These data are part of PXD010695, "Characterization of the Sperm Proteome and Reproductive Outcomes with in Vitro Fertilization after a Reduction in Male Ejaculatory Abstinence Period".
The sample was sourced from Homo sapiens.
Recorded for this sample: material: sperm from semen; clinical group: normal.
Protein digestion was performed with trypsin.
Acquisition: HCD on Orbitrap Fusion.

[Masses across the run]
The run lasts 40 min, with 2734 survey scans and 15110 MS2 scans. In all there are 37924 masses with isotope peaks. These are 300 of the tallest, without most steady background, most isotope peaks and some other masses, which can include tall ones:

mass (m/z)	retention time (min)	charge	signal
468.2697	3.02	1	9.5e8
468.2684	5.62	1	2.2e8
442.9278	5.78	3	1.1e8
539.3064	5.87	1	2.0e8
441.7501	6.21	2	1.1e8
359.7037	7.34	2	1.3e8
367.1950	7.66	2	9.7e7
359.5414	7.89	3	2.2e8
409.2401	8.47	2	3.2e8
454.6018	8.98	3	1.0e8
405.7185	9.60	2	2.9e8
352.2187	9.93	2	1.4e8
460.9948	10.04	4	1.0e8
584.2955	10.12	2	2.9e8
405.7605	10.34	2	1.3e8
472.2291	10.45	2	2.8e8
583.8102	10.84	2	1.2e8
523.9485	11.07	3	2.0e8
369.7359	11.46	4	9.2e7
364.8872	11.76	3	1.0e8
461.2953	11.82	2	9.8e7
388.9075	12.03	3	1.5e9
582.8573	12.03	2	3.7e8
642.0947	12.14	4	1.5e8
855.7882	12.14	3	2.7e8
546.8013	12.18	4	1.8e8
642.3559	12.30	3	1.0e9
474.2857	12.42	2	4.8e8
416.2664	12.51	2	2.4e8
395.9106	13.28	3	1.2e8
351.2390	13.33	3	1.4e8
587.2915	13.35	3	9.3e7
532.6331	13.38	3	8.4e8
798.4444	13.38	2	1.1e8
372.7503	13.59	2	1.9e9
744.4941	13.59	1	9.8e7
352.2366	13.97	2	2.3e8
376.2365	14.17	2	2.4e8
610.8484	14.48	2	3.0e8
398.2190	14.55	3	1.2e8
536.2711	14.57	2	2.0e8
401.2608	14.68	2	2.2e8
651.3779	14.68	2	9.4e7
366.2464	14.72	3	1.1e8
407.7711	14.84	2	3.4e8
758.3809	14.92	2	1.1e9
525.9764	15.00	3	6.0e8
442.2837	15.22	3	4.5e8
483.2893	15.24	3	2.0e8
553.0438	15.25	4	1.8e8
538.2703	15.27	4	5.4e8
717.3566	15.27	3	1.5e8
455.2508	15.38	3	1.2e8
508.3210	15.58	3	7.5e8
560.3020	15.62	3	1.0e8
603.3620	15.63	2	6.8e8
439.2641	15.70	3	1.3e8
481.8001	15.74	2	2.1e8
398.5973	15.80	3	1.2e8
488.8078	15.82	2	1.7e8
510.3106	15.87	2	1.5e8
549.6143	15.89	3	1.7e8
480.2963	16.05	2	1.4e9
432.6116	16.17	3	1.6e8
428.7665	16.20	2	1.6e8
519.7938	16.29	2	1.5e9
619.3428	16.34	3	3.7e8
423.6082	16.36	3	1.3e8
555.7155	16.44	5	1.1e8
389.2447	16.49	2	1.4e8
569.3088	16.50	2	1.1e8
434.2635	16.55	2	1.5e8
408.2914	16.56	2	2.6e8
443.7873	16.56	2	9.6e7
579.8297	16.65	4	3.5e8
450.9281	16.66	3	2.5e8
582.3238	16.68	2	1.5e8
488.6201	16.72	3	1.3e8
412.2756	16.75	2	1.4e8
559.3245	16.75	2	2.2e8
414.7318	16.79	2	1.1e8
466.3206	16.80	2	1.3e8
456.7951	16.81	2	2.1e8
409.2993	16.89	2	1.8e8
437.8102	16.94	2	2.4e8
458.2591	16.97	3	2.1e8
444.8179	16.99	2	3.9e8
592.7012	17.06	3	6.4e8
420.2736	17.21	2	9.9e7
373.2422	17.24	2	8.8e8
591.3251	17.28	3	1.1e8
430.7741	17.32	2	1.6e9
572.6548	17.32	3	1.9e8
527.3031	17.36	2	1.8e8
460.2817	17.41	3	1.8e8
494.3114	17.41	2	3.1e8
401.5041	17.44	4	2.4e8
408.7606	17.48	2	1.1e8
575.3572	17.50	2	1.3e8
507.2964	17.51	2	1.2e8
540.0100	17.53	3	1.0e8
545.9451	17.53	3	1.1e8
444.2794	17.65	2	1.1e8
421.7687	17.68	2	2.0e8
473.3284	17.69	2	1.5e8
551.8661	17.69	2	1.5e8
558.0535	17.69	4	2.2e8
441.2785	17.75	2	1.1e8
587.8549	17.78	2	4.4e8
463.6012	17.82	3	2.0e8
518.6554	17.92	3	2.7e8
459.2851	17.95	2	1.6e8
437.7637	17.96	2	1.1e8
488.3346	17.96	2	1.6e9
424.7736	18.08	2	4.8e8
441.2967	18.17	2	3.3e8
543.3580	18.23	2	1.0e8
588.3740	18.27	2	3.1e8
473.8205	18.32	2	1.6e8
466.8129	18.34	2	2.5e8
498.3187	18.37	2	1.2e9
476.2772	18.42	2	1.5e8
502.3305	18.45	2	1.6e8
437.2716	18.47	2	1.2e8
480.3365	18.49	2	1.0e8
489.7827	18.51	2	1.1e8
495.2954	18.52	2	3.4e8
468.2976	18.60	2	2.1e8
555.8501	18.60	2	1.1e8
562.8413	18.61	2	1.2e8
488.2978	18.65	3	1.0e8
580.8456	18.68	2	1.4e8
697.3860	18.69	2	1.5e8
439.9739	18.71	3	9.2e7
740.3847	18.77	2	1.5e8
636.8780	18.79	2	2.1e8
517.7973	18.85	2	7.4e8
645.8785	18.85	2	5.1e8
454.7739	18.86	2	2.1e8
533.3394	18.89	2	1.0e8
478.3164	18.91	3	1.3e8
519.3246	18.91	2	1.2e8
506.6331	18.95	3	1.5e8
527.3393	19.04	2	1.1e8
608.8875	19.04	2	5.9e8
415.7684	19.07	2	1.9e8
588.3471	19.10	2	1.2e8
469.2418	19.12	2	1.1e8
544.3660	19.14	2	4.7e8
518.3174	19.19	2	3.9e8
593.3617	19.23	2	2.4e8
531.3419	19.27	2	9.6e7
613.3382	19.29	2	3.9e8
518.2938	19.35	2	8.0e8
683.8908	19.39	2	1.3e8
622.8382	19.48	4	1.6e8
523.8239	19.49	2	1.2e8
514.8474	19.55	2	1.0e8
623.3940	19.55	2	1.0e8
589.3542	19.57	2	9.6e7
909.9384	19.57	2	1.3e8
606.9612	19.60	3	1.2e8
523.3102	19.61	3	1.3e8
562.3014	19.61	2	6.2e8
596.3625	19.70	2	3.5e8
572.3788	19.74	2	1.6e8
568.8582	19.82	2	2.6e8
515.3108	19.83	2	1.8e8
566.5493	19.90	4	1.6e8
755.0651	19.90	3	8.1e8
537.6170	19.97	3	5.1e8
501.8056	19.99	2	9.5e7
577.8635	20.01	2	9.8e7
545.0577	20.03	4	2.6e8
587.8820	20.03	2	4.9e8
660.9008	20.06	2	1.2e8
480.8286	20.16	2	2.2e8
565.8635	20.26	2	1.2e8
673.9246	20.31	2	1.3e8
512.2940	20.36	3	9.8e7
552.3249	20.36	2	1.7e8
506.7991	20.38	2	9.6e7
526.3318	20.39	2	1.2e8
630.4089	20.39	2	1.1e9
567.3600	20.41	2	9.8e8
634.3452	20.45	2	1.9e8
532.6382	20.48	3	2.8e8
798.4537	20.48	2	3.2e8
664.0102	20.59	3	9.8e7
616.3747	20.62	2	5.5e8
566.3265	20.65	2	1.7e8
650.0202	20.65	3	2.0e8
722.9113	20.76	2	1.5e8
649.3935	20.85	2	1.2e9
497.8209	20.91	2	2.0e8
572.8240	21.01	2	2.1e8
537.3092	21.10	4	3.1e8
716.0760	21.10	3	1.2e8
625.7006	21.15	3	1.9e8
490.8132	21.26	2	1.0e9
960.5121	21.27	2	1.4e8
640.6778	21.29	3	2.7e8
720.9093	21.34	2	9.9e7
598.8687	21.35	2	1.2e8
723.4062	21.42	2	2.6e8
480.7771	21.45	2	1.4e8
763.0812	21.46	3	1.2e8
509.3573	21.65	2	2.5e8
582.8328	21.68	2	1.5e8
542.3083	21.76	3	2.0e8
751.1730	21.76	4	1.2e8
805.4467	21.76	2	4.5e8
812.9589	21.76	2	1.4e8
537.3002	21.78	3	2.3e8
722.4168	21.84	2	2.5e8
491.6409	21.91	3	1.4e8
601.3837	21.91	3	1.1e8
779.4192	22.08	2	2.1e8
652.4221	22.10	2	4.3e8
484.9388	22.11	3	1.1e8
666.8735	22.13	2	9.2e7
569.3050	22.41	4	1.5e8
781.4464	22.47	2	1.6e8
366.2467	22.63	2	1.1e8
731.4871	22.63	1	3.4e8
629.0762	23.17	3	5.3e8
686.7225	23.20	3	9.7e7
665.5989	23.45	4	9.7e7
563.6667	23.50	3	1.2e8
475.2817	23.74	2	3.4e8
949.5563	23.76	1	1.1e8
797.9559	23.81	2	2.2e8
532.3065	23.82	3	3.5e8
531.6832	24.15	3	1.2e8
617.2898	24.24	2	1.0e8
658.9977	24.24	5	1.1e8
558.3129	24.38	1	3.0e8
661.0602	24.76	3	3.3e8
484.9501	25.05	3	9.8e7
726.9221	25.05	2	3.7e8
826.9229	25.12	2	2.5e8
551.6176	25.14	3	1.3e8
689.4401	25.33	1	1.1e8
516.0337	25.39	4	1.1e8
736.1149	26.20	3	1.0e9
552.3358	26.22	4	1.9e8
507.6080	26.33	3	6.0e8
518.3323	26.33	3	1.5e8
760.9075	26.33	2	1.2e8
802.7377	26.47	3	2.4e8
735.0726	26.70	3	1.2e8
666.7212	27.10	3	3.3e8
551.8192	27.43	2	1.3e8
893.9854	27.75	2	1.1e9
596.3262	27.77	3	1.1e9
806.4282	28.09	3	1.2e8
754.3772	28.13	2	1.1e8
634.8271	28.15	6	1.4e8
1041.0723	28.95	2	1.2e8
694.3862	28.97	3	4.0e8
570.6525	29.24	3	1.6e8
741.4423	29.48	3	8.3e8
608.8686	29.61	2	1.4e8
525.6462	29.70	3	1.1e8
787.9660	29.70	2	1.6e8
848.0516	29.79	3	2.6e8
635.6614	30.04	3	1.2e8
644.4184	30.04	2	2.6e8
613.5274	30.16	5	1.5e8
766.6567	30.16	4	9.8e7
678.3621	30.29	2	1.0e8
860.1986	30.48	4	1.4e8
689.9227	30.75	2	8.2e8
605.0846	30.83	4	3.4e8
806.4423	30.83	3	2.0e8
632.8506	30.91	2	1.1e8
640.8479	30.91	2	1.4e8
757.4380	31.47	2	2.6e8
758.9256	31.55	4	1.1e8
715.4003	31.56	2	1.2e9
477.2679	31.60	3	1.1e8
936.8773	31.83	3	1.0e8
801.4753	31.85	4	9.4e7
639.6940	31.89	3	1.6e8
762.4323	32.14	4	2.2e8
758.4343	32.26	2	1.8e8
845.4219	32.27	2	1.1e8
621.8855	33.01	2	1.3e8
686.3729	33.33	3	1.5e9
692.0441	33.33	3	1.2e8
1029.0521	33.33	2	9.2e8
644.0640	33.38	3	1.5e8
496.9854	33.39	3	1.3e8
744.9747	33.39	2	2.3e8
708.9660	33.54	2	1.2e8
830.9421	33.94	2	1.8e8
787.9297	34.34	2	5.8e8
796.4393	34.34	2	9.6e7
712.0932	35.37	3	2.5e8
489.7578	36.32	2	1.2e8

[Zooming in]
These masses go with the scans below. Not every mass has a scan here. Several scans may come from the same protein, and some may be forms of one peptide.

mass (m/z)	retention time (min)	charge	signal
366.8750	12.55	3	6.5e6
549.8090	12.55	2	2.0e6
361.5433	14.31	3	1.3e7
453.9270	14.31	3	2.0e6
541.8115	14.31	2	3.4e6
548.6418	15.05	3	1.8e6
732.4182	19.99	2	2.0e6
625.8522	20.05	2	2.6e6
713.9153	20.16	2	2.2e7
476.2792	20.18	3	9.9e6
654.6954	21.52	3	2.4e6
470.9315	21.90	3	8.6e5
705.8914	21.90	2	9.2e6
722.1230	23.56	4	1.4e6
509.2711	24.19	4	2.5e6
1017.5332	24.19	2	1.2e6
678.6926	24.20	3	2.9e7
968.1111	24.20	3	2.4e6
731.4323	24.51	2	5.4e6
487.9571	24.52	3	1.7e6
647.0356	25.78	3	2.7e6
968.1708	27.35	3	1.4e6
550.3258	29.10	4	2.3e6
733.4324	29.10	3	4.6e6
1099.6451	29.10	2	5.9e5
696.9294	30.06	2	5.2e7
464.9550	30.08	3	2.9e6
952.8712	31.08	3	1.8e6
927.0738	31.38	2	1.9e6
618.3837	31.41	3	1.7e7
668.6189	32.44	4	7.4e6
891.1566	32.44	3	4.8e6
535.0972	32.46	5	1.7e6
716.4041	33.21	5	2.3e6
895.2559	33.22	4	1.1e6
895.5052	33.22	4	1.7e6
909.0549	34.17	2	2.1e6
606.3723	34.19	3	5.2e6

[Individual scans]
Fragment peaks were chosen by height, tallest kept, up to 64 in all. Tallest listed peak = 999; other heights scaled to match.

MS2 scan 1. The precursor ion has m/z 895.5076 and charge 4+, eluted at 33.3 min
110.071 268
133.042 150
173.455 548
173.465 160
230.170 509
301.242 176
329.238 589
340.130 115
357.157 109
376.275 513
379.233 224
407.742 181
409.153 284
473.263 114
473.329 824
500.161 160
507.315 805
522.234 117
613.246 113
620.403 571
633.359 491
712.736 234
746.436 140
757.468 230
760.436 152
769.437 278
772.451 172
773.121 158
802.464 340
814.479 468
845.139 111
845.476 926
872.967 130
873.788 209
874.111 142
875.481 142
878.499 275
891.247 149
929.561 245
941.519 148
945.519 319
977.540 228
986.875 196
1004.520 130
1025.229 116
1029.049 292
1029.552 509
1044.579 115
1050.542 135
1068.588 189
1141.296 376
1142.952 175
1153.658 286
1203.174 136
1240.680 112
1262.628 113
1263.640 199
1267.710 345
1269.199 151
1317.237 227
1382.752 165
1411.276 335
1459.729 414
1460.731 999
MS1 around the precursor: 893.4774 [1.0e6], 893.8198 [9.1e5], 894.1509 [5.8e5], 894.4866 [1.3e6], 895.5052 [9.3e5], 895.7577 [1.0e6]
Top candidate: (tmt)-MGLTK(tmt)PLK(tmt)EGDYDGLVEVMGHLMK(tmt) with an M+1 precursor
Chance of being right: 0.90
From: Dynein axonemal heavy chain 17 (DNAH17, Q9UFH2)
Peaks accounted for: 110.071: H immonium, 230.170: intact tag, 376.275: y1, 379.233: y4 2+, 407.742: y5 2+, 473.263: y6 2+, 507.315: y2, 620.403: y3, 712.736: b13 3+, 757.468: y4, 769.437: b15 3+, 802.464: b16 3+, 814.479: y5, 845.476: b17 3+, 878.499: b18 3+, 929.561: b11 2+, 945.519: y6, 986.875: b21 3+, 1044.579: y7, 1068.588: b13 2+, 1153.658: b15 2+, 1203.174: b16 2+, 1267.710: b17 2+, 1317.237: b18 2+, 1382.752: b19 2+, 1411.276: b20 2+

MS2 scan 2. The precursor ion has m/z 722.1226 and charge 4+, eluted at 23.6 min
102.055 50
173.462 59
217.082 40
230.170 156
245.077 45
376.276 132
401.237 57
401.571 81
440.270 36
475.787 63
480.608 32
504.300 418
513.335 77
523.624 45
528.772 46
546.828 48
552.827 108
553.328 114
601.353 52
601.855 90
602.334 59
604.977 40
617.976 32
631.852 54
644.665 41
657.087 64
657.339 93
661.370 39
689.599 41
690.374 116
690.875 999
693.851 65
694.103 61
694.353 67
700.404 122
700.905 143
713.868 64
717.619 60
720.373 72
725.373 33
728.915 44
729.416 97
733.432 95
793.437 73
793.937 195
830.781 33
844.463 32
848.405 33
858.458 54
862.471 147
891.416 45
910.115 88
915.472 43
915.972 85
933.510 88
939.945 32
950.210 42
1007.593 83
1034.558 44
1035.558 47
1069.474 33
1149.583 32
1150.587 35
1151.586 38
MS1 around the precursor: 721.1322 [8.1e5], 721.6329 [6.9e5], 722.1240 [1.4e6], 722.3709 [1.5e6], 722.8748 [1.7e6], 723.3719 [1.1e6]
Top candidate: unidentified

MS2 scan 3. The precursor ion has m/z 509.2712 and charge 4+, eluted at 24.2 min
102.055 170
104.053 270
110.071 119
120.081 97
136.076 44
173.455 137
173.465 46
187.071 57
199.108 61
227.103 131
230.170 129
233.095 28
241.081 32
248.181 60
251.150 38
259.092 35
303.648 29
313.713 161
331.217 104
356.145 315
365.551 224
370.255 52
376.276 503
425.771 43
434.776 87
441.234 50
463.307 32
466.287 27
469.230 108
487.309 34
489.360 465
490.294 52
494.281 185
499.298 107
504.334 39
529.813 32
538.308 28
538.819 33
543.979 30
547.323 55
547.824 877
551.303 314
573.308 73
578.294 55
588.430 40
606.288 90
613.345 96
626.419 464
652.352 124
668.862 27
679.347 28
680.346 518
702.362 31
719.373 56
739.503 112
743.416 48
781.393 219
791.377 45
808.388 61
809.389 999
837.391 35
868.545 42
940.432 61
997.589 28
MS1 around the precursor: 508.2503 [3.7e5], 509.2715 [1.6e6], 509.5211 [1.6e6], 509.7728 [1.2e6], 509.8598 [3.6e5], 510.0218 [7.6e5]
Top candidate: (tmt)-TYGEEMPEEIHLK(tmt)
Chance of being right: 0.99
From: Dynein axonemal heavy chain 17 (DNAH17, Q9UFH2)
Peaks accounted for: 102.055: E immonium, 104.053: M immonium, 110.071: H immonium, 136.076: Y immonium, 187.071: int GE, 199.108: int PE-CO, 227.103: int PE, 230.170: intact tag, 241.081: int EE-H2O, 251.150: int IH, 259.092: int EE, 313.713: y3 2+, 331.217: b1, 356.145: int PEE, 365.551: y7 3+, 370.255: y4 2+, 376.276: y1, 425.771: y5-H2O 2+, 434.776: y5 2+, 466.287: a2, 469.230: int PEEI, 489.360: y2, 490.294: y6-H2O 2+, 494.281: b2, 499.298: y6 2+, 538.819: y7-H2O 2+, 547.824: y7 2+, 551.303: b3, 606.288: int PEEIH, 613.345: y8 2+, 626.419: y3, 652.352: a4, 668.862: y9-H2O 2+, 680.346: b4, 719.373: int PEEIHL, 739.503: y4, 781.393: a5, 791.377: b5-H2O, 809.389: b5, 868.545: y5, 940.432: b6, 997.589: y6

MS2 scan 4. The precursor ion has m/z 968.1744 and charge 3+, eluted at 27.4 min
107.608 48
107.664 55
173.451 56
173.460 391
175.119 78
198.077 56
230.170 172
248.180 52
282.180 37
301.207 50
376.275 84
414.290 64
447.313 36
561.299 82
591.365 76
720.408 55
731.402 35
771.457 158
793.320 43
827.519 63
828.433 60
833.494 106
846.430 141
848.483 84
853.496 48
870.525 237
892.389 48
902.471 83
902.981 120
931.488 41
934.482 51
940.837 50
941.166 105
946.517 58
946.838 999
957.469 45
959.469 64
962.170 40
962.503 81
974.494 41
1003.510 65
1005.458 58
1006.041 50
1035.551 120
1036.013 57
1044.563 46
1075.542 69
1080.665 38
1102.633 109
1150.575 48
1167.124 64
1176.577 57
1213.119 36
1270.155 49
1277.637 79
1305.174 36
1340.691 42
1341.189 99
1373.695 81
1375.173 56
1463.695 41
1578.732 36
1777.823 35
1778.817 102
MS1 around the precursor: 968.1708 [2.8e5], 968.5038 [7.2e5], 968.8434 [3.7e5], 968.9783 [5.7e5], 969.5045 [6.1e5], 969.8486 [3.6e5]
Top candidate: (tmt)-ALSEM(ox)DEFK(tmt)NLDSDIEGSAK(tmt)
Chance of being right: 0.99
From: Dynein axonemal heavy chain 17 (DNAH17, Q9UFH2)
Peaks accounted for: 230.170: intact tag, 301.207: b1, 376.275: y1, 414.290: b2, 447.313: y2, 591.365: y4, 720.408: y5, 828.433: b6-CH4SO, 833.494: y6, 931.488: y7-NH3, 934.482: b12 2+, 946.838: parent-CH4SO 3+, 957.469: b7-CH4SO, 962.170: parent-H2O 3+, 962.503: parent-NH3 3+, 1006.041: y14 2+, 1035.551: y8, 1150.575: y9, 1176.577: b17-NH3 2+

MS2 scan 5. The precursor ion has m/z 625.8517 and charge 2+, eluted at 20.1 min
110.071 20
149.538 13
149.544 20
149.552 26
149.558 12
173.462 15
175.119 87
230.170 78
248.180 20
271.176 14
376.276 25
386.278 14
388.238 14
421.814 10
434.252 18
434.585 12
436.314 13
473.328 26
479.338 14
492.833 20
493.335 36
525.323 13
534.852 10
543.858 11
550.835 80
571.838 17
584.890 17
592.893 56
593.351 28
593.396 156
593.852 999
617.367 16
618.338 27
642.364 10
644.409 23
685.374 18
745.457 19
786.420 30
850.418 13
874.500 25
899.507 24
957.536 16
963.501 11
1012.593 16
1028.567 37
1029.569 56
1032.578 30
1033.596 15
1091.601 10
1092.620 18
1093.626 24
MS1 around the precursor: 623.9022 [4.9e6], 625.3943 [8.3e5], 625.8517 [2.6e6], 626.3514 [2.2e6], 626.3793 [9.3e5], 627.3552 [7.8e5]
Top candidate: (tmt)-M(ox)ETAATLLR
Chance of being right: 0.90
From: Superkiller complex protein 2 (SKIC2, Q15477)
Peaks accounted for: 175.119: y1, 230.170: intact tag, 271.176: y2-NH3, 593.852: parent-CH4SO 2+, 644.409: y6, 685.374: b5-CH4SO, 745.457: y7, 786.420: b6-CH4SO, 850.418: b6, 874.500: y8, 899.507: b7-CH4SO, 963.501: b7, 1012.593: b8-CH4SO

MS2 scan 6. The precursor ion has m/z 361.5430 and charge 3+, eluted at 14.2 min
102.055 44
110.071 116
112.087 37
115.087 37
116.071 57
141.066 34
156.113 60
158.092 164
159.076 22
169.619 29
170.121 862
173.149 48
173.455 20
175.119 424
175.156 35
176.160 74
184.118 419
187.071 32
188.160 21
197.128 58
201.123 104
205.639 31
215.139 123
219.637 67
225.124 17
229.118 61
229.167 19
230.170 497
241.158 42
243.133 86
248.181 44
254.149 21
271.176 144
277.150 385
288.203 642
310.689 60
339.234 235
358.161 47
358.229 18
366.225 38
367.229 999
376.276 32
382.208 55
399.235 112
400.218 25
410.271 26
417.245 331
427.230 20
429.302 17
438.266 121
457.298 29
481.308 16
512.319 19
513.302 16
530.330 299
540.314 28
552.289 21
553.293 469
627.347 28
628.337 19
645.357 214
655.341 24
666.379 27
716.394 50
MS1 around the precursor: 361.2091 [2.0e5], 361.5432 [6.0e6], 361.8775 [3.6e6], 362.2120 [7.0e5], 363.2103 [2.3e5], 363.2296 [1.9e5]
Top candidate: (tmt)-HADLEIR
Chance of being right: 0.99
From: Major vault protein (MVP, Q14764)
Peaks accounted for: 102.055: E immonium, 110.071: H immonium, 112.087: R-NH3 immonium, 158.092: y1-NH3, 159.076: int AD-CO, 175.119: y1, 184.118: b1 2+, 187.071: int AD, 201.123: int DL-CO, 215.139: int LE-CO, 219.637: b2 2+, 225.124: int LE-H2O, 229.118: int DL, 230.170: intact tag, 243.133: int LE, 271.176: y2-NH3, 277.150: b3 2+, 288.203: y2, 339.234: a1, 358.161: int DLE, 367.229: b1, 399.235: y3-H2O, 400.218: y3-NH3, 410.271: a2, 417.245: y3, 438.266: b2, 512.319: y4-H2O, 513.302: y4-NH3, 530.330: y4, 553.293: b3, 627.347: y5-H2O, 645.357: y5, 666.379: b4, 716.394: y6

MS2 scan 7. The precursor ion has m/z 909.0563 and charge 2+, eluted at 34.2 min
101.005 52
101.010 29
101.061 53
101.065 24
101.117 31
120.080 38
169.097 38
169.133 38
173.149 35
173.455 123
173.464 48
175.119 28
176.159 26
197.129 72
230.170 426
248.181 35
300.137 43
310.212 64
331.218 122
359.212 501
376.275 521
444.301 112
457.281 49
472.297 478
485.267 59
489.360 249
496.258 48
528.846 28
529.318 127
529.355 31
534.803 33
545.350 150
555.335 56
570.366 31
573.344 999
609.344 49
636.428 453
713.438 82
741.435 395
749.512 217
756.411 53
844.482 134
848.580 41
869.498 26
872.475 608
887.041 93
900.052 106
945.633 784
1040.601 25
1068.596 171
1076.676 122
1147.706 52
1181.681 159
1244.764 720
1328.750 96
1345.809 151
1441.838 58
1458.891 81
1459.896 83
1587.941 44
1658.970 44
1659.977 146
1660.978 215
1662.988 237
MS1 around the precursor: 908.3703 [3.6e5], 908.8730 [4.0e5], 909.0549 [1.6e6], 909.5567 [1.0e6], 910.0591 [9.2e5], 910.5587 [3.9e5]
Top candidate: (tmt)-ELTPAMPVIFIK(tmt)
Chance of being right: 0.99
From: Dynein axonemal heavy chain 17 (DNAH17, Q9UFH2)
Peaks accounted for: 120.080: F immonium, 169.097: int PA, 169.133: int PV-CO, 197.129: int PV, 230.170: intact tag, 300.137: int PAM, 310.212: int PVI, 331.218: a1, 359.212: b1, 376.275: y1, 444.301: a2, 457.281: int PVIF, 472.297: b2, 489.360: y2, 496.258: int PAMPV, 545.350: a3, 555.335: b3-H2O, 570.366: int PVIFI, 573.344: b3, 609.344: int PAMPVI, 636.428: y3, 713.438: a5, 741.435: b5, 749.512: y4, 844.482: a6, 848.580: y5, 872.475: b6, 900.052: parent-H2O 2+, 945.633: y6, 1040.601: a8, 1068.596: b8, 1076.676: y7, 1147.706: y8, 1181.681: b9, 1244.764: y9, 1328.750: b10, 1345.809: y10, 1441.838: b11, 1458.891: y11, 1459.896: y11 isotope

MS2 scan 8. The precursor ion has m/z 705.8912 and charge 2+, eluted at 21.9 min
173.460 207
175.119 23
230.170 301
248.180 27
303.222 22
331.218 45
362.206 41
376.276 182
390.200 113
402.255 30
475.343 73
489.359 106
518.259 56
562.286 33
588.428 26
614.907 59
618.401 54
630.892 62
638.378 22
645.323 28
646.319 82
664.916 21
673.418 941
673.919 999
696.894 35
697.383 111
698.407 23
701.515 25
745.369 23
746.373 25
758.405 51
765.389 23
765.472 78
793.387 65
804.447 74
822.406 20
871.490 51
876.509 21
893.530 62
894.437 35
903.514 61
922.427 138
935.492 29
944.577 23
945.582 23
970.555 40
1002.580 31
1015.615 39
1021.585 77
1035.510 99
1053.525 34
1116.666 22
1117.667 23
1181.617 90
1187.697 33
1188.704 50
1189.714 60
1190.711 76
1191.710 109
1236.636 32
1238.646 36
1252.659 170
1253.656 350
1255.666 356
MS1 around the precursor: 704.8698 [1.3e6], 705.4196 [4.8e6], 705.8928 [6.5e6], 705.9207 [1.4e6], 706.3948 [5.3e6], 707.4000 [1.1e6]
Top candidate: (tmt)-C(cam)QQFELK(tmt)
Chance of being right: 0.90
From: Dynein axonemal heavy chain 17 (DNAH17, Q9UFH2)
Peaks accounted for: 230.170: intact tag, 362.206: a1, 376.276: y1, 390.200: b1, 489.359: y2, 518.259: b2, 618.401: y3, 646.319: b3, 696.894: parent-H2O 2+, 697.383: parent-NH3 2+, 765.389: a4, 765.472: y4, 793.387: b4, 876.509: y5-NH3, 893.530: y5, 894.437: a5, 922.427: b5, 1021.585: y6, 1035.510: b6
Probable second peptide in the scan: (tmt)-TAC(cam)M(ox)LIVK(tmt) (2+, m/z 705.42): 402.255: b2, 475.343: y2, 562.286: b3, 588.428: y3, 701.515: y4, 822.406: b5, 935.492: b6

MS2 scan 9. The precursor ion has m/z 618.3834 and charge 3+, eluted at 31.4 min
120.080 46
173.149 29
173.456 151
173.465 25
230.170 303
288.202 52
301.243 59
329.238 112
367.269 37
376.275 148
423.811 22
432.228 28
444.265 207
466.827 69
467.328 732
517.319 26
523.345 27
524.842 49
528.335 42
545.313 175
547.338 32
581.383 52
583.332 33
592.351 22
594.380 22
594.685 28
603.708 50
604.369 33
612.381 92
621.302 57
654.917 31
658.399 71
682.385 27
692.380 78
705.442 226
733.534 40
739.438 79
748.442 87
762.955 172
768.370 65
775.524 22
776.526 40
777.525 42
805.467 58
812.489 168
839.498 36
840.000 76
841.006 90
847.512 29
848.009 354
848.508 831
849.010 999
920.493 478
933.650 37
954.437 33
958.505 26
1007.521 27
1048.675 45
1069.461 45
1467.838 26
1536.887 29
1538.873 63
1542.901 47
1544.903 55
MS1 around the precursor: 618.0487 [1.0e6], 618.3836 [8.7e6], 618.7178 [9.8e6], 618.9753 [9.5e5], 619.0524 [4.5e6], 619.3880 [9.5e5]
Top candidate: (tmt)-VDTFLDSLK(tmt)K(tmt)
Chance of being right: 0.99
From: Dynein axonemal heavy chain 17 (DNAH17, Q9UFH2)
Peaks accounted for: 120.080: F immonium, 230.170: intact tag, 301.243: a1, 329.238: b1, 367.269: y2 2+, 376.275: y1, 423.811: y3 2+, 444.265: b2, 467.328: y4 2+, 517.319: a3, 524.842: y5 2+, 545.313: b3, 581.383: y6 2+, 612.381: parent-H2O 3+, 654.917: y7 2+, 692.380: b4, 705.442: y8 2+, 733.534: y2, 739.438: b9 2+, 762.955: y9 2+, 805.467: b5, 920.493: b6, 933.650: y4, 1007.521: b7, 1048.675: y5
Probable second peptide in the scan: (tmt)-DSLLQDGEFSMDLR (3+, m/z 618.98): 288.202: y2, 432.228: b2, 621.302: y5, 658.399: b4, 768.370: y6, 954.437: y8, 958.505: b7, 1069.461: y9

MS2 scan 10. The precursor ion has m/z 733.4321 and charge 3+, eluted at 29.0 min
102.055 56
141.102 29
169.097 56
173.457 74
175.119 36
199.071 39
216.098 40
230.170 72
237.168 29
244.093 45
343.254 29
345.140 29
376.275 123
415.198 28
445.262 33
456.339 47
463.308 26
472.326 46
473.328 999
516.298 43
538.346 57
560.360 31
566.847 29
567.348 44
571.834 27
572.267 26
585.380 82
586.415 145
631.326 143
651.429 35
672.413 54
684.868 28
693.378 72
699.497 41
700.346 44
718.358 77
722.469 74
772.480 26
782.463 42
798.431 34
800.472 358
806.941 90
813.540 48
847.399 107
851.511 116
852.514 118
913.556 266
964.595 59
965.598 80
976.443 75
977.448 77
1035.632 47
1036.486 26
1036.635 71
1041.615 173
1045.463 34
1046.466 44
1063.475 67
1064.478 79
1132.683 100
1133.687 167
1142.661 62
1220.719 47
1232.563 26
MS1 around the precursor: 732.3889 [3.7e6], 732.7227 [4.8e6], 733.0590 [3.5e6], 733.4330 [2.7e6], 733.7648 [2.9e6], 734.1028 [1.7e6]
Top candidate: (tmt)-LIESQIQTNENLIPK(tmt)
Chance of being right: 0.99
From: Transketolase-like protein 2 (TKTL2, Q9H0I9)
Peaks accounted for: 102.055: E immonium, 216.098: int SQ, 230.170: intact tag, 237.168: y2 2+, 244.093: int NE, 343.254: b1, 345.140: int ESQ, 376.275: y1, 456.339: b2, 473.328: y2, 585.380: b3, 586.415: y3, 672.413: b4, 699.497: y4, 772.480: a5, 782.463: b5-H2O, 800.472: b5, 813.540: y5, 913.556: b6, 1041.615: b7, 1142.661: b8
Probable second peptide in the scan: (tmt)-GSAADSEESPAIEAIHLLR (3+, m/z 732.39): 175.119: y1, 445.262: b3, 516.298: b4, 538.346: y4, 631.326: b5, 651.429: y5, 718.358: b6, 722.469: y6, 847.399: b7, 851.511: y7, 964.595: y8, 976.443: b8, 1035.632: y9, 1063.475: b9, 1132.683: y10

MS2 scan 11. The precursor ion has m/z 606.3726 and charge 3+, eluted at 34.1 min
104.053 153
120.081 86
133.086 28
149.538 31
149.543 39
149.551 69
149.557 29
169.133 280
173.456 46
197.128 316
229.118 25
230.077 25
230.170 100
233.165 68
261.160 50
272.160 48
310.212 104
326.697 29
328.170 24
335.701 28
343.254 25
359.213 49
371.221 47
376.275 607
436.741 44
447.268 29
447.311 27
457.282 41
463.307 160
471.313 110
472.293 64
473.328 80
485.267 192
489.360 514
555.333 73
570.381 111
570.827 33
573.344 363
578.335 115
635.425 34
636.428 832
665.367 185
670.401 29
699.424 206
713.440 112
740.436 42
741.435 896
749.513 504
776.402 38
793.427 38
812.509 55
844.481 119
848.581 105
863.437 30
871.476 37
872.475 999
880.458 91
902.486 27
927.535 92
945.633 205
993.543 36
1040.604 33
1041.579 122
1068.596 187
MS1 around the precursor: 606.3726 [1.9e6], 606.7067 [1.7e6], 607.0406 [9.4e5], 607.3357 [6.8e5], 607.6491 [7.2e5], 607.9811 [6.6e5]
The same neutral mass as scan 7, in a different charge state and at about the same time. Shared peaks include scan 7's b6, b8, y1, y2, y3, y4, y5 and y6.
Top candidate: (tmt)-ELTPAMPVIFIK(tmt)
Chance of being right: 0.99
From: Dynein axonemal heavy chain 17 (DNAH17, Q9UFH2)
Peaks accounted for: 104.053: M immonium, 120.081: F immonium, 169.133: int PV-CO, 197.128: int PV, 230.170: intact tag, 233.165: int IF-CO, 261.160: int IF, 310.212: int PVI, 328.170: int MPV, 359.213: b1, 376.275: y1, 457.282: int PVIF, 472.293: b2, 489.360: y2, 555.333: b3-H2O, 573.344: b3, 636.428: y3, 670.401: b4, 713.440: a5, 741.435: b5, 749.513: y4, 844.481: a6, 848.581: y5, 872.475: b6, 945.633: y6, 1040.604: a8, 1068.596: b8

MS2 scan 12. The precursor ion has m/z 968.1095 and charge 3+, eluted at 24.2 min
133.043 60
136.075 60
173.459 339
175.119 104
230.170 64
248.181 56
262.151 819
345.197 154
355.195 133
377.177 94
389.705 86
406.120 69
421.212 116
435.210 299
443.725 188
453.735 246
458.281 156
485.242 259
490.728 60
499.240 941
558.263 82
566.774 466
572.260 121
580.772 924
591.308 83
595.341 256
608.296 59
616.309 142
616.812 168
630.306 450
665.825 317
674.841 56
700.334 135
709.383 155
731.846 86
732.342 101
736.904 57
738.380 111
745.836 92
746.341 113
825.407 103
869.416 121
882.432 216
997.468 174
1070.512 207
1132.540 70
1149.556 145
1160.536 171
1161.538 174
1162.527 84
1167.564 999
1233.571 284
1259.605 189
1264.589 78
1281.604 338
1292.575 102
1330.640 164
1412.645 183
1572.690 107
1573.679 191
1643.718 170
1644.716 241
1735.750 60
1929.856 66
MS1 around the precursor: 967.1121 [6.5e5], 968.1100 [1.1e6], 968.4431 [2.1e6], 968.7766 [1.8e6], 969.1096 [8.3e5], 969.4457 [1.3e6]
Top candidate: (tmt)-DIHNC(cam)QYVAC(cam)MNPTSGSFTIDSR
Chance of being right: 0.99
From: Dynein axonemal heavy chain 17 (DNAH17, Q9UFH2)
Peaks accounted for: 133.043: C(cam) immonium, 136.075: Y immonium, 175.119: y1, 230.170: intact tag, 262.151: y2, 345.197: b1, 355.195: b4 2+, 377.177: y3, 406.120: int C(cam)MN, 435.210: b5 2+, 458.281: b2, 490.728: b6-NH3 2+, 499.240: b6 2+, 572.260: b7-NH3 2+, 580.772: b7 2+, 591.308: y5, 595.341: b3, 630.306: b8 2+, 665.825: b9 2+, 709.383: b4, 738.380: y6, 745.836: b10 2+, 746.341: b10 2+ isotope, 825.407: y7, 869.416: b5, 882.432: y8, 997.468: b6, 1070.512: y10, 1132.540: a7, 1149.556: y11-H2O, 1160.536: b7, 1161.538: b7 isotope, 1167.564: y11, 1259.605: b8, 1264.589: y12-NH3, 1281.604: y12, 1330.640: b9, 1412.645: y13, 1572.690: y14, 1643.718: y15, 1644.716: y15 isotope, 1735.750: b12

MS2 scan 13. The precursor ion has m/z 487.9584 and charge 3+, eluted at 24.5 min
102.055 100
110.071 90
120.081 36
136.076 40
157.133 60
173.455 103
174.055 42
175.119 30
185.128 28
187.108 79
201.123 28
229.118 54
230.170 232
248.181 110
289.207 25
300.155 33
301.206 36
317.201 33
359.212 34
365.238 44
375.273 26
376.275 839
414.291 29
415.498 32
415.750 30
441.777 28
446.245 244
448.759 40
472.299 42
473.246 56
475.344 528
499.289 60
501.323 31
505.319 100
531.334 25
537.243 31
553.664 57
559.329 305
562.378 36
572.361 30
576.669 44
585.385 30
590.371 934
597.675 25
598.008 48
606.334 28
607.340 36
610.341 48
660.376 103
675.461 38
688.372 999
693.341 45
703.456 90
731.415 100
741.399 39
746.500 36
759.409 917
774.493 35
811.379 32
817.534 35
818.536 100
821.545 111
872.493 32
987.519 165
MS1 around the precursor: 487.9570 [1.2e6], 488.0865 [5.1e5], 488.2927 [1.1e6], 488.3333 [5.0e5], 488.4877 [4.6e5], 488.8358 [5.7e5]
Top candidate: (tmt)-SELEAIDVK(tmt)
Chance of being right: 0.99
From: Dynein axonemal heavy chain 17 (DNAH17, Q9UFH2)
Peaks accounted for: 102.055: E immonium, 157.133: int AI-CO, 185.128: int AI, 201.123: int ID-CO, 229.118: int ID, 230.170: intact tag, 289.207: a1, 300.155: int AID, 317.201: b1, 376.275: y1, 446.245: b2, 475.344: y2, 531.334: a3, 559.329: b3, 572.361: y3-H2O, 590.371: y3, 660.376: a4, 688.372: b4, 703.456: y4, 731.415: a5, 741.399: b5-H2O, 759.409: b5, 774.493: y5, 872.493: b6, 987.519: b7

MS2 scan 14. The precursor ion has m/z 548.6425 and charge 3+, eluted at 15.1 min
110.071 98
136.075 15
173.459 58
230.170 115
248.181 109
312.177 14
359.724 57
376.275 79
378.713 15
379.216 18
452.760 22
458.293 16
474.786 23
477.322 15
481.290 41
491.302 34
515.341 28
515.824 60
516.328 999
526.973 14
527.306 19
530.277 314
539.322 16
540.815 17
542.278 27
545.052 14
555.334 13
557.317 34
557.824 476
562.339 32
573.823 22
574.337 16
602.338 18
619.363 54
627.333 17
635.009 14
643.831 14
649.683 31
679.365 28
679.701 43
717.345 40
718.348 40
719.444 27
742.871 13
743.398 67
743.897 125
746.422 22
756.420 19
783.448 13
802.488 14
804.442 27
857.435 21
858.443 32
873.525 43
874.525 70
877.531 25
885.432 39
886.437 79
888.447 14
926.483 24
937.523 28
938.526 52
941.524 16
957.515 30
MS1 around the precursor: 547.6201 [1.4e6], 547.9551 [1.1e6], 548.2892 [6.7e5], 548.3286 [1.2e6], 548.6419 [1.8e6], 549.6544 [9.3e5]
Top candidate: (tmt)-GQDPLADRGEK(tmt)
Chance of being right: 0.99
From: Major vault protein (MVP, Q14764)
Peaks accounted for: 230.170: intact tag, 359.724: y4 2+, 376.275: y1, 452.760: y6 2+, 530.277: b3, 557.824: y8 2+, 562.339: y3, 627.333: b4, 679.365: y10 2+, 926.483: b7

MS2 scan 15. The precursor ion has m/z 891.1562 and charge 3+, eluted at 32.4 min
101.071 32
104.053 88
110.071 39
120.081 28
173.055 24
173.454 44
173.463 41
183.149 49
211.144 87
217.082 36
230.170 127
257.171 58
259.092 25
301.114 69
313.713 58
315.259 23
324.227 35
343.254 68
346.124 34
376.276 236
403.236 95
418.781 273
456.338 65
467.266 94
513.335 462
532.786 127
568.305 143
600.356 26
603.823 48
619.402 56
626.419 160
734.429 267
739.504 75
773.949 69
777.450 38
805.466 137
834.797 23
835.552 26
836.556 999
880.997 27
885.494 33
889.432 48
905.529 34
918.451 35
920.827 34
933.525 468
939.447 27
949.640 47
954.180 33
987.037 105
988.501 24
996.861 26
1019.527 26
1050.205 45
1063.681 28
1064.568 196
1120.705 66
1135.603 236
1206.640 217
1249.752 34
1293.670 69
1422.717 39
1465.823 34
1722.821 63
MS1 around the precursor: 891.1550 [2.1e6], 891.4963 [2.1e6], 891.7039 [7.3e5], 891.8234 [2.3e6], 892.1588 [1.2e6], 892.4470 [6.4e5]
Top candidate: (tmt)-ILYDAQMAASEEGNIPLIHK(tmt)
Chance of being right: 0.99
From: Dynein axonemal heavy chain 17 (DNAH17, Q9UFH2)
Peaks accounted for: 101.071: Q immonium, 104.053: M immonium, 110.071: H immonium, 183.149: int IP-CO, 211.144: int IP, 217.082: int SE, 230.170: intact tag, 257.171: y2 2+, 259.092: int EE, 301.114: int EGN, 313.713: y3 2+, 315.259: a1, 324.227: int IPL, 343.254: b1, 346.124: int SEE, 376.276: y1, 418.781: y5 2+, 456.338: b2, 513.335: y2, 619.402: b3, 626.419: y3, 734.429: b4, 739.504: y4, 805.466: b5, 836.556: y5, 905.529: a6, 933.525: b6, 949.640: y6, 1063.681: y7, 1064.568: b7, 1120.705: y8, 1135.603: b8, 1206.640: b9, 1249.752: y9, 1293.670: b10, 1422.717: b11, 1465.823: y11, 1722.821: b14

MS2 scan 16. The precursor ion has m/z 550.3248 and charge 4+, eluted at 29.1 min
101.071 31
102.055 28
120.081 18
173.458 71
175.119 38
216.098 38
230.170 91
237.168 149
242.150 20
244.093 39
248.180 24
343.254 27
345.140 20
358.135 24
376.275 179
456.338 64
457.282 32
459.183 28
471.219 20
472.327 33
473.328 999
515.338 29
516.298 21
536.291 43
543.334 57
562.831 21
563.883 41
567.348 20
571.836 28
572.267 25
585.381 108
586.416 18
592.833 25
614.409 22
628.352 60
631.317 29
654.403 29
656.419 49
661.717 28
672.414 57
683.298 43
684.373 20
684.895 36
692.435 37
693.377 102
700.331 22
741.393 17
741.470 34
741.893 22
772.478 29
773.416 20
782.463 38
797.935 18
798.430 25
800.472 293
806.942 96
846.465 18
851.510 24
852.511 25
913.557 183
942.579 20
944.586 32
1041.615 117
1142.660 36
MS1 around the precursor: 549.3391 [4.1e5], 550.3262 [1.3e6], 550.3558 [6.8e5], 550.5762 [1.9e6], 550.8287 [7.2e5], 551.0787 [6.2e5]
Same neutral mass as scan 10, in a different charge state and at about the same time. Shared peaks include that scan's b5, b6, b7, b8, y1, y2, y2 2+ and y3.
Top candidate: (tmt)-LIESQIQTNENLIPK(tmt)
Chance of being right: 0.99
From: Transketolase-like protein 2 (TKTL2, Q9H0I9)
Peaks accounted for: 101.071: Q immonium, 102.055: E immonium, 216.098: int SQ, 230.170: intact tag, 237.168: y2 2+, 242.150: int QI, 244.093: int NE, 343.254: b1, 345.140: int ESQ, 358.135: int NEN, 376.275: y1, 456.338: b2, 459.183: int TNEN, 471.219: int NENL, 473.328: y2, 585.381: b3, 586.416: y3, 654.403: b4-H2O, 672.414: b4, 772.478: a5, 782.463: b5-H2O, 800.472: b5, 913.557: b6, 942.579: y6, 1041.615: b7, 1142.660: b8

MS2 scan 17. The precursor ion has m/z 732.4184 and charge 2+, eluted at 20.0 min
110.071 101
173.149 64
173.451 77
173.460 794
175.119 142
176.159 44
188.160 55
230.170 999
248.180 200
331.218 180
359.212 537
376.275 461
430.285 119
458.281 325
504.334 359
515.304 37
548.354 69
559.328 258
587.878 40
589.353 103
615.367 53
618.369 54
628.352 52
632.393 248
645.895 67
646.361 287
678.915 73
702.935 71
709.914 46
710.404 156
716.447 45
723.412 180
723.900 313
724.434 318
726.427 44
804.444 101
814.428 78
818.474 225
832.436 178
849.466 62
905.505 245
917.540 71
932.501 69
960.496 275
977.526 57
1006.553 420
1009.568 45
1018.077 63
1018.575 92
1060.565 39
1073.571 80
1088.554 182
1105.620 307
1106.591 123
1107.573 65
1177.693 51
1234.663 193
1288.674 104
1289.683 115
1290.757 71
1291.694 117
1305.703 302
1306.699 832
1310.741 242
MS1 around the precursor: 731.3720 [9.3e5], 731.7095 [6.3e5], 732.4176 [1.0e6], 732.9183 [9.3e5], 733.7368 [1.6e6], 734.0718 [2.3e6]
Top candidate: (tmt)-EVTSWQQK(tmt)
Chance of being right: 0.99
From: Dynein axonemal heavy chain 17 (DNAH17, Q9UFH2)
Peaks accounted for: 230.170: intact tag, 331.218: a1, 359.212: b1, 376.275: y1, 430.285: a2, 458.281: b2, 504.334: y2, 559.328: b3, 615.367: y3-NH3, 618.369: a4, 628.352: b4-H2O, 632.393: y3, 646.361: b4, 723.412: parent-H2O 2+, 723.900: parent-NH3 2+, 804.444: a5, 814.428: b5-H2O, 818.474: y4, 832.436: b5, 905.505: y5, 932.501: a6, 960.496: b6, 1006.553: y6, 1060.565: a7, 1088.554: b7, 1105.620: y7

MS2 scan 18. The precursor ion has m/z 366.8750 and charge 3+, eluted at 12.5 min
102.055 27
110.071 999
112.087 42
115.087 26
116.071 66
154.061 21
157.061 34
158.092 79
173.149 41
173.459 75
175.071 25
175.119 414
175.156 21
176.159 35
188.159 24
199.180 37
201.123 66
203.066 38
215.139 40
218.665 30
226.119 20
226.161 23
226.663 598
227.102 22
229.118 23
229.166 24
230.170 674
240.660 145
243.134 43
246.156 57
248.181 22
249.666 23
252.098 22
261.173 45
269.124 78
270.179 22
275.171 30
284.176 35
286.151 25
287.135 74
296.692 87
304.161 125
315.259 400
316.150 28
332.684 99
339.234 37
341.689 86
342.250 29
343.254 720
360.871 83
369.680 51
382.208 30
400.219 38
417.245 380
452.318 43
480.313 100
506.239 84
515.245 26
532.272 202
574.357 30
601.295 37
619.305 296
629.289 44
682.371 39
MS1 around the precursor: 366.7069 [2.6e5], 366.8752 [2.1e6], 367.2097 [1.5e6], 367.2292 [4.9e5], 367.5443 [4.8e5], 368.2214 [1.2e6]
Top candidate: (tmt)-LHSDLER
Chance of being right: 0.99
From: Transketolase-like protein 2 (TKTL2, Q9H0I9)
Peaks accounted for: 102.055: E immonium, 110.071: H immonium, 112.087: R-NH3 immonium, 158.092: y1-NH3, 175.071: int SD-CO, 175.119: y1, 201.123: int DL-CO, 203.066: int SD, 215.139: int LE-CO, 229.118: int DL, 230.170: intact tag, 240.660: b2 2+, 243.134: int LE, 275.171: b3-H2O 2+, 284.176: b3 2+, 286.151: y2-H2O, 287.135: y2-NH3, 304.161: y2, 315.259: a1, 316.150: int SDL, 332.684: b4-H2O 2+, 341.689: b4 2+, 343.254: b1, 360.871: parent-H2O 3+, 369.680: y6-H2O 2+, 400.219: y3-NH3, 417.245: y3, 452.318: a2, 480.313: b2, 515.245: y4-NH3, 532.272: y4, 601.295: y5-H2O, 619.305: y5, 682.371: b4

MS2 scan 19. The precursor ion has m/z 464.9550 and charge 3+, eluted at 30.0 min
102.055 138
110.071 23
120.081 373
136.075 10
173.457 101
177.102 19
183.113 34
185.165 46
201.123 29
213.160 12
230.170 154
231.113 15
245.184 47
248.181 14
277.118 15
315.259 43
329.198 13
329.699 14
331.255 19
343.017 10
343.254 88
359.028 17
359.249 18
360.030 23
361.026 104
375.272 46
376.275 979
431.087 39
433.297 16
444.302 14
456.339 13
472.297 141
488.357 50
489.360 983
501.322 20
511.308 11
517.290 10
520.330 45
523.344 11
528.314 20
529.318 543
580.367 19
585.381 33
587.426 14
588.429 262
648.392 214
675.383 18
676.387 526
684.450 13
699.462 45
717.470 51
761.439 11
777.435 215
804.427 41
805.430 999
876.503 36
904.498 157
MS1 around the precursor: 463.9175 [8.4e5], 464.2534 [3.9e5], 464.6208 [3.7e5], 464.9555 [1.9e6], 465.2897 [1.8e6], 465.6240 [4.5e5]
Top candidate: (tmt)-IEGFEVLK(tmt)
Chance of being right: 0.99
From: Protein phosphatase 1 regulatory subunit 7 (PPP1R7, Q15435)
Peaks accounted for: 102.055: E immonium, 120.081: F immonium, 185.165: int VL-CO, 213.160: int VL, 230.170: intact tag, 245.184: y2 2+, 277.118: int FE, 315.259: a1, 343.254: b1, 359.249: y1-NH3, 376.275: y1, 444.302: a2, 472.297: b2, 489.360: y2, 501.322: a3, 511.308: b3-H2O, 517.290: y7-NH3 2+, 529.318: b3, 588.429: y3, 648.392: a4, 676.387: b4, 699.462: y4-H2O, 717.470: y4, 777.435: a5, 805.430: b5, 876.503: a6, 904.498: b6

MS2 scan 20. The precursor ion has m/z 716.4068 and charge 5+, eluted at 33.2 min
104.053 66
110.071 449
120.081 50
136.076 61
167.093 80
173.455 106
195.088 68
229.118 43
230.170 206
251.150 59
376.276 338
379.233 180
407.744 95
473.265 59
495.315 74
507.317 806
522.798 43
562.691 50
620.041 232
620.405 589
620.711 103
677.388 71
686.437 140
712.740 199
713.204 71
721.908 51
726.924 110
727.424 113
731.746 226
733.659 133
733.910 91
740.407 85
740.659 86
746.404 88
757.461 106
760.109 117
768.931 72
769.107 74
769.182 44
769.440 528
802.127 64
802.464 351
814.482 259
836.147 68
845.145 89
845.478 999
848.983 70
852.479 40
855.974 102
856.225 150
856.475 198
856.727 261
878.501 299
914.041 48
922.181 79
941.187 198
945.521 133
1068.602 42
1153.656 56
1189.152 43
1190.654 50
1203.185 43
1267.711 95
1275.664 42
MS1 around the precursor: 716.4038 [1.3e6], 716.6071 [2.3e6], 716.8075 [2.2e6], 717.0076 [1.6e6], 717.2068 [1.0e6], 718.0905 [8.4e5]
Top candidate: (tmt)-MGLTK(tmt)PLK(tmt)EGDYDGLVEVMGHLMK(tmt)
Chance of being right: 0.99
From: Dynein axonemal heavy chain 17 (DNAH17, Q9UFH2)
Peaks accounted for: 104.053: M immonium, 110.071: H immonium, 136.076: Y immonium, 167.093: int GH-CO, 195.088: int GH, 229.118: int VE, 230.170: intact tag, 251.150: int HL, 376.276: y1, 379.233: y4 2+, 407.744: y5 2+, 473.265: y6 2+, 495.315: b5 2+, 507.317: y2, 522.798: y7 2+, 562.691: b9 3+, 620.041: b11 3+, 620.405: y3, 712.740: b13 3+, 721.908: y11 2+, 731.746: b14 3+, 757.461: y4, 769.440: b15 3+, 802.464: b16 3+, 814.482: y5, 845.478: b17 3+, 878.501: b18 3+, 922.181: b19 3+, 941.187: b20 3+, 945.521: y6, 1068.602: b13 2+, 1153.656: b15 2+, 1203.185: b16 2+, 1267.711: b17 2+

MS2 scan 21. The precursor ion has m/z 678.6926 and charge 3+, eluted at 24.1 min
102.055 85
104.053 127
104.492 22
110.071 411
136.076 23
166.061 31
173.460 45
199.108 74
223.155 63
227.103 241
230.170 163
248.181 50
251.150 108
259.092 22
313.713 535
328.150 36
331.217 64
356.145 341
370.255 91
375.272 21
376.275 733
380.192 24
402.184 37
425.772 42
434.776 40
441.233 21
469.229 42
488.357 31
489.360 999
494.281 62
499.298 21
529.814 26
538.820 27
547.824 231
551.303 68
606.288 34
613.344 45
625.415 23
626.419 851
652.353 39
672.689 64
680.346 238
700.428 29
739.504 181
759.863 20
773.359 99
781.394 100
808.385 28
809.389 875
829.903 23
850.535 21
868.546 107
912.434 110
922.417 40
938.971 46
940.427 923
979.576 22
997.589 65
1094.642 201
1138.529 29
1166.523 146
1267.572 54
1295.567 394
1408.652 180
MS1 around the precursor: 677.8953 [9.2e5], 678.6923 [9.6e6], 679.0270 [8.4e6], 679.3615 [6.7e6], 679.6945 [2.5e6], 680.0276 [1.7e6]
The same neutral mass as scan 3, in a different charge state and at about the same time. Recurring here: scan 3's y4, y4 2+, y5, y5 2+, y6, y6 2+, y7 2+ and y8 2+.
Top candidate: (tmt)-TYGEEMPEEIHLK(tmt)
Chance of being right: 0.99
From: Dynein axonemal heavy chain 17 (DNAH17, Q9UFH2)
Peaks accounted for: 102.055: E immonium, 104.053: M immonium, 110.071: H immonium, 136.076: Y immonium, 199.108: int PE-CO, 223.155: int IH-CO, 227.103: int PE, 230.170: intact tag, 251.150: int IH, 259.092: int EE, 313.713: y3 2+, 331.217: b1, 356.145: int PEE, 370.255: y4 2+, 376.275: y1, 380.192: int EIH, 425.772: y5-H2O 2+, 434.776: y5 2+, 469.229: int PEEI, 489.360: y2, 494.281: b2, 499.298: y6 2+, 538.820: y7-H2O 2+, 547.824: y7 2+, 551.303: b3, 606.288: int PEEIH, 613.344: y8 2+, 626.419: y3, 652.353: a4, 672.689: parent-H2O 3+, 680.346: b4, 739.504: y4, 773.359: b11 2+, 781.394: a5, 809.389: b5, 829.903: b12 2+, 850.535: y5-H2O, 868.546: y5, 912.434: a6, 922.417: b6-H2O, 940.427: b6, 979.576: y6-H2O, 997.589: y6, 1094.642: y7, 1138.529: a8, 1166.523: b8, 1267.572: a9, 1295.567: b9, 1408.652: b10

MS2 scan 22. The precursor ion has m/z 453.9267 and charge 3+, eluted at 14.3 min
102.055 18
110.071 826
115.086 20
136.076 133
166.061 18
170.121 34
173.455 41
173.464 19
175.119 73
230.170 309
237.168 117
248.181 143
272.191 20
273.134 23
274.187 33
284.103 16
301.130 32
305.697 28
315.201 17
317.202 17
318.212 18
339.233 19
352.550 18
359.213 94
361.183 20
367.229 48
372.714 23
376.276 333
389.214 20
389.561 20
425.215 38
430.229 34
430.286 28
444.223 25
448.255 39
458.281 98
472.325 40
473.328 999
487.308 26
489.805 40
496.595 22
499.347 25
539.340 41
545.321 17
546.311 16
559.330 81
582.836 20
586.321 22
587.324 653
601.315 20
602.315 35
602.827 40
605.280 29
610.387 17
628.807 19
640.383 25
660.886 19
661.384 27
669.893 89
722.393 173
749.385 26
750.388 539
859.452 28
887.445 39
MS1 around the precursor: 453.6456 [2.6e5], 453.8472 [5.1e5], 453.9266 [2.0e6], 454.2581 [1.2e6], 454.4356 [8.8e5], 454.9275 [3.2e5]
Top candidate: (tmt)-EVEYHPK(tmt)
Chance of being right: 0.99
From: Dynein axonemal heavy chain 17 (DNAH17, Q9UFH2)
Peaks accounted for: 102.055: E immonium, 110.071: H immonium, 136.076: Y immonium, 230.170: intact tag, 237.168: y2 2+, 273.134: int YH-CO, 301.130: int YH, 305.697: y3 2+, 359.213: b1, 376.276: y1, 430.286: a2, 444.223: b5 2+, 448.255: parent-NH3 3+, 458.281: b2, 473.328: y2, 559.330: a3, 587.324: b3, 610.387: y3, 722.393: a4, 750.388: b4, 859.452: a5, 887.445: b5

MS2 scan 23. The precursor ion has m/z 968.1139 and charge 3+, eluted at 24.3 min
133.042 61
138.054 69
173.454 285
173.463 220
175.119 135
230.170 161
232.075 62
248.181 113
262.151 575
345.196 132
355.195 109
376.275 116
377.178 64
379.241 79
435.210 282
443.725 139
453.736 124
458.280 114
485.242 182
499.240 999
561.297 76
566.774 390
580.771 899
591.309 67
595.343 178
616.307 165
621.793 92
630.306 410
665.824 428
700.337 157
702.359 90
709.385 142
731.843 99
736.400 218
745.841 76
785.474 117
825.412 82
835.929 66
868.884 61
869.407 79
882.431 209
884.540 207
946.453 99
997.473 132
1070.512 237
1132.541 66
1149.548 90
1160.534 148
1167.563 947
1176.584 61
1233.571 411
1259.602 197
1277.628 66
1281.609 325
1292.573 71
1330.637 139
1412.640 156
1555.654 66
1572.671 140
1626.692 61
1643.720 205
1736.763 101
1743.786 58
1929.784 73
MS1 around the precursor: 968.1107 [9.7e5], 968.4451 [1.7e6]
Same precursor as scan 12 and at about the same time. The peaks in common include scan 12's y7, y8, y10, y11, y12, y13, y14 and y15.
Top candidate: (tmt)-DIHNC(cam)QYVAC(cam)MNPTSGSFTIDSR
Chance of being right: 0.99
From: Dynein axonemal heavy chain 17 (DNAH17, Q9UFH2)
Peaks accounted for: 133.042: C(cam) immonium, 175.119: y1, 230.170: intact tag, 232.075: int AC(cam), 262.151: y2, 345.196: b1, 355.195: b4 2+, 377.178: y3, 435.210: b5 2+, 458.280: b2, 499.240: b6 2+, 580.771: b7 2+, 591.309: y5, 595.343: b3, 621.793: b8-NH3 2+, 630.306: b8 2+, 665.824: b9 2+, 709.385: b4, 745.841: b10 2+, 825.412: y7, 869.407: b5, 882.431: y8, 997.473: b6, 1070.512: y10, 1132.541: a7, 1149.548: y11-H2O, 1160.534: b7, 1167.563: y11, 1259.602: b8, 1281.609: y12, 1330.637: b9, 1412.640: y13, 1555.654: y14-NH3, 1572.671: y14, 1626.692: y15-NH3, 1643.720: y15

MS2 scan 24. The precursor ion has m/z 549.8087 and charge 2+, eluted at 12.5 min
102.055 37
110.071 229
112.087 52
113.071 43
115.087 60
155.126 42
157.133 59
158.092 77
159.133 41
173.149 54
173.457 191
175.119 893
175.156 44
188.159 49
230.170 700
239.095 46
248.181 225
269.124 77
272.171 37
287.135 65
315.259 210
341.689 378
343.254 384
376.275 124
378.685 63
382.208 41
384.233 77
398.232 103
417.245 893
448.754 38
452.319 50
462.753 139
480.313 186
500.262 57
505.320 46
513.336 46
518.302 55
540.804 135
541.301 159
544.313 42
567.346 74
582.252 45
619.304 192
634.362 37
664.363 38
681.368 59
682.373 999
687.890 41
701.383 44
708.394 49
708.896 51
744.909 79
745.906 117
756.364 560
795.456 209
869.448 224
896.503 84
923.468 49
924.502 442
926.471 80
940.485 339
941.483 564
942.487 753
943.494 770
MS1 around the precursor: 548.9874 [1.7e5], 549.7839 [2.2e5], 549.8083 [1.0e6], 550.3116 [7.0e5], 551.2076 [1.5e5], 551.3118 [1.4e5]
Same neutral mass as scan 18, at another charge and at about the same time. Shared peaks include scan 18's b1, b2, b4, b4 2+, y1, y3 and y5.
Top candidate: (tmt)-LHSDLER
Chance of being right: 0.99
From: Transketolase-like protein 2 (TKTL2, Q9H0I9)
Peaks accounted for: 102.055: E immonium, 110.071: H immonium, 112.087: R-NH3 immonium, 158.092: y1-NH3, 175.119: y1, 230.170: intact tag, 287.135: y2-NH3, 315.259: a1, 341.689: b4 2+, 343.254: b1, 378.685: y6 2+, 398.232: b5 2+, 417.245: y3, 452.319: a2, 462.753: b6 2+, 480.313: b2, 540.804: parent-H2O 2+, 541.301: parent-NH3 2+, 567.346: b3, 619.304: y5, 664.363: b4-H2O, 682.373: b4, 756.364: y6, 795.456: b5, 896.503: a6, 924.502: b6

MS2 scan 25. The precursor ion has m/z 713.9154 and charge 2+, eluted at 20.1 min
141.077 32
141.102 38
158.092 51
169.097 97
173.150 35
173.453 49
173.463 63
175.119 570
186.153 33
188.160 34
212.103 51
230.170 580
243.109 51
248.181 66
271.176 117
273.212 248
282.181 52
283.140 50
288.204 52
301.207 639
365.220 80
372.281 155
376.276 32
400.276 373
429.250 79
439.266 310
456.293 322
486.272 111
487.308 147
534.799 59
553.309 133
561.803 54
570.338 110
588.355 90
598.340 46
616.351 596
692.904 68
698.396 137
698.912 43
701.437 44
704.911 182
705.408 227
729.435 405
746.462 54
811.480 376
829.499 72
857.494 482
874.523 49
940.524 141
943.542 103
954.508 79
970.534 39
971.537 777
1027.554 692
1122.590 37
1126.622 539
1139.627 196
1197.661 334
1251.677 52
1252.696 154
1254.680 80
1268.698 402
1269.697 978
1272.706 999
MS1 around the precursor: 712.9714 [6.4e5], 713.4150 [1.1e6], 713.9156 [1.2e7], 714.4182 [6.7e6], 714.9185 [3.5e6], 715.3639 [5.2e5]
Top candidate: (tmt)-AVSELQNPAIR
Chance of being right: 0.99
From: Dynein axonemal heavy chain 17 (DNAH17, Q9UFH2)
Peaks accounted for: 141.102: int PA-CO, 158.092: y1-NH3, 169.097: int PA, 175.119: y1, 212.103: int NP, 230.170: intact tag, 243.109: int QN, 271.176: y2-NH3, 273.212: a1, 282.181: int PAI, 283.140: int NPA, 288.204: y2, 301.207: b1, 372.281: a2, 400.276: b2, 439.266: y4-NH3, 456.293: y4, 487.308: b3, 553.309: y5-NH3, 570.338: y5, 588.355: a4, 598.340: b4-H2O, 616.351: b4, 698.396: y6, 701.437: a5, 704.911: parent-H2O 2+, 705.408: parent-NH3 2+, 729.435: b5, 811.480: y7, 829.499: a6, 857.494: b6, 940.524: y8, 943.542: a7, 954.508: b7-NH3, 971.537: b7, 1027.554: y9, 1126.622: y10, 1139.627: b9

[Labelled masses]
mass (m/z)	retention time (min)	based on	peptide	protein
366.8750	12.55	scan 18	(tmt)-LHSDLER	TKTL2
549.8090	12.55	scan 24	(tmt)-LHSDLER	TKTL2
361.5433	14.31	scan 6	(tmt)-HADLEIR	MVP
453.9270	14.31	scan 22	(tmt)-EVEYHPK(tmt)	DNAH17
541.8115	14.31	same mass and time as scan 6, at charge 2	(tmt)-HADLEIR	MVP
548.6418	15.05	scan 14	(tmt)-GQDPLADRGEK(tmt)	MVP
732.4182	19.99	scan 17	(tmt)-EVTSWQQK(tmt)	DNAH17
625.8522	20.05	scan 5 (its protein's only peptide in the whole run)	(tmt)-M(ox)ETAATLLR	SKIC2 (rests on one peptide)
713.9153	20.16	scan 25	(tmt)-AVSELQNPAIR	DNAH17
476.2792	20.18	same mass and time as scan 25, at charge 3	(tmt)-AVSELQNPAIR	DNAH17
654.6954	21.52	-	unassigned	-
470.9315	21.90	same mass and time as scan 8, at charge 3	(tmt)-C(cam)QQFELK(tmt)	DNAH17
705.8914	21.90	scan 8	(tmt)-C(cam)QQFELK(tmt)	DNAH17
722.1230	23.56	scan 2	unassigned	-
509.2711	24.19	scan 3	(tmt)-TYGEEMPEEIHLK(tmt)	DNAH17
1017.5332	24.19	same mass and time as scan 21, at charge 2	(tmt)-TYGEEMPEEIHLK(tmt)	DNAH17
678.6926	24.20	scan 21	(tmt)-TYGEEMPEEIHLK(tmt)	DNAH17
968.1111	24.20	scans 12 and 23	(tmt)-DIHNC(cam)QYVAC(cam)MNPTSGSFTIDSR	DNAH17
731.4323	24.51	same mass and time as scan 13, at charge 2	(tmt)-SELEAIDVK(tmt)	DNAH17
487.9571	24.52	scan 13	(tmt)-SELEAIDVK(tmt)	DNAH17
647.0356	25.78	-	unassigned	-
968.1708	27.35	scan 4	(tmt)-ALSEM(ox)DEFK(tmt)NLDSDIEGSAK(tmt)	DNAH17
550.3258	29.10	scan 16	(tmt)-LIESQIQTNENLIPK(tmt)	TKTL2
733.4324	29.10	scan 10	(tmt)-LIESQIQTNENLIPK(tmt)	TKTL2
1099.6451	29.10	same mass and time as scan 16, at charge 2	(tmt)-LIESQIQTNENLIPK(tmt)	TKTL2
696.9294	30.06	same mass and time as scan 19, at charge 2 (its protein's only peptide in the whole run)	(tmt)-IEGFEVLK(tmt)	PPP1R7 (rests on one peptide)
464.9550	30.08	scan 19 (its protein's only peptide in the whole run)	(tmt)-IEGFEVLK(tmt)	PPP1R7 (rests on one peptide)
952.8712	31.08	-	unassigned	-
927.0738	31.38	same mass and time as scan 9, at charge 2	(tmt)-VDTFLDSLK(tmt)K(tmt)	DNAH17
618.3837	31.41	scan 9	(tmt)-VDTFLDSLK(tmt)K(tmt)	DNAH17
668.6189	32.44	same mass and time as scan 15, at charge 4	(tmt)-ILYDAQMAASEEGNIPLIHK(tmt)	DNAH17
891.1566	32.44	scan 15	(tmt)-ILYDAQMAASEEGNIPLIHK(tmt)	DNAH17
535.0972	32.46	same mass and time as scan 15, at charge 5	(tmt)-ILYDAQMAASEEGNIPLIHK(tmt)	DNAH17
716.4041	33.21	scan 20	(tmt)-MGLTK(tmt)PLK(tmt)EGDYDGLVEVMGHLMK(tmt)	DNAH17
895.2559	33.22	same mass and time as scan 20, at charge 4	(tmt)-MGLTK(tmt)PLK(tmt)EGDYDGLVEVMGHLMK(tmt)	DNAH17
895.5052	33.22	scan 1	(tmt)-MGLTK(tmt)PLK(tmt)EGDYDGLVEVMGHLMK(tmt) with an M+1 precursor	DNAH17
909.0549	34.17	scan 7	(tmt)-ELTPAMPVIFIK(tmt)	DNAH17
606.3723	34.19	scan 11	(tmt)-ELTPAMPVIFIK(tmt)	DNAH17

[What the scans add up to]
- Scans 1, 3, 4, 7, 8, 9, 11, 12, 13, 15, 17, 20, 21, 22, 23 and 25: 12 peptides of Dynein axonemal heavy chain 17 (DNAH17, Q9UFH2). These scans cover residues 561-580, 741-749, 1108-1131, 1155-1167, 1204-1210, 1349-1359, 1471-1478, 2560-2582, 3194-3203, 3518-3524, 3779-3798 and 4398-4409 of its 4462 residues.
- Scans 6 and 14: 2 peptides of Major vault protein (MVP, Q14764). These scans cover residues 85-91 and 430-440 of its 893 residues.
- Scans 10, 16, 18 and 24: 2 peptides of Transketolase-like protein 2 (TKTL2, Q9H0I9). These scans cover residues 104-110 and 277-291 of its 626 residues.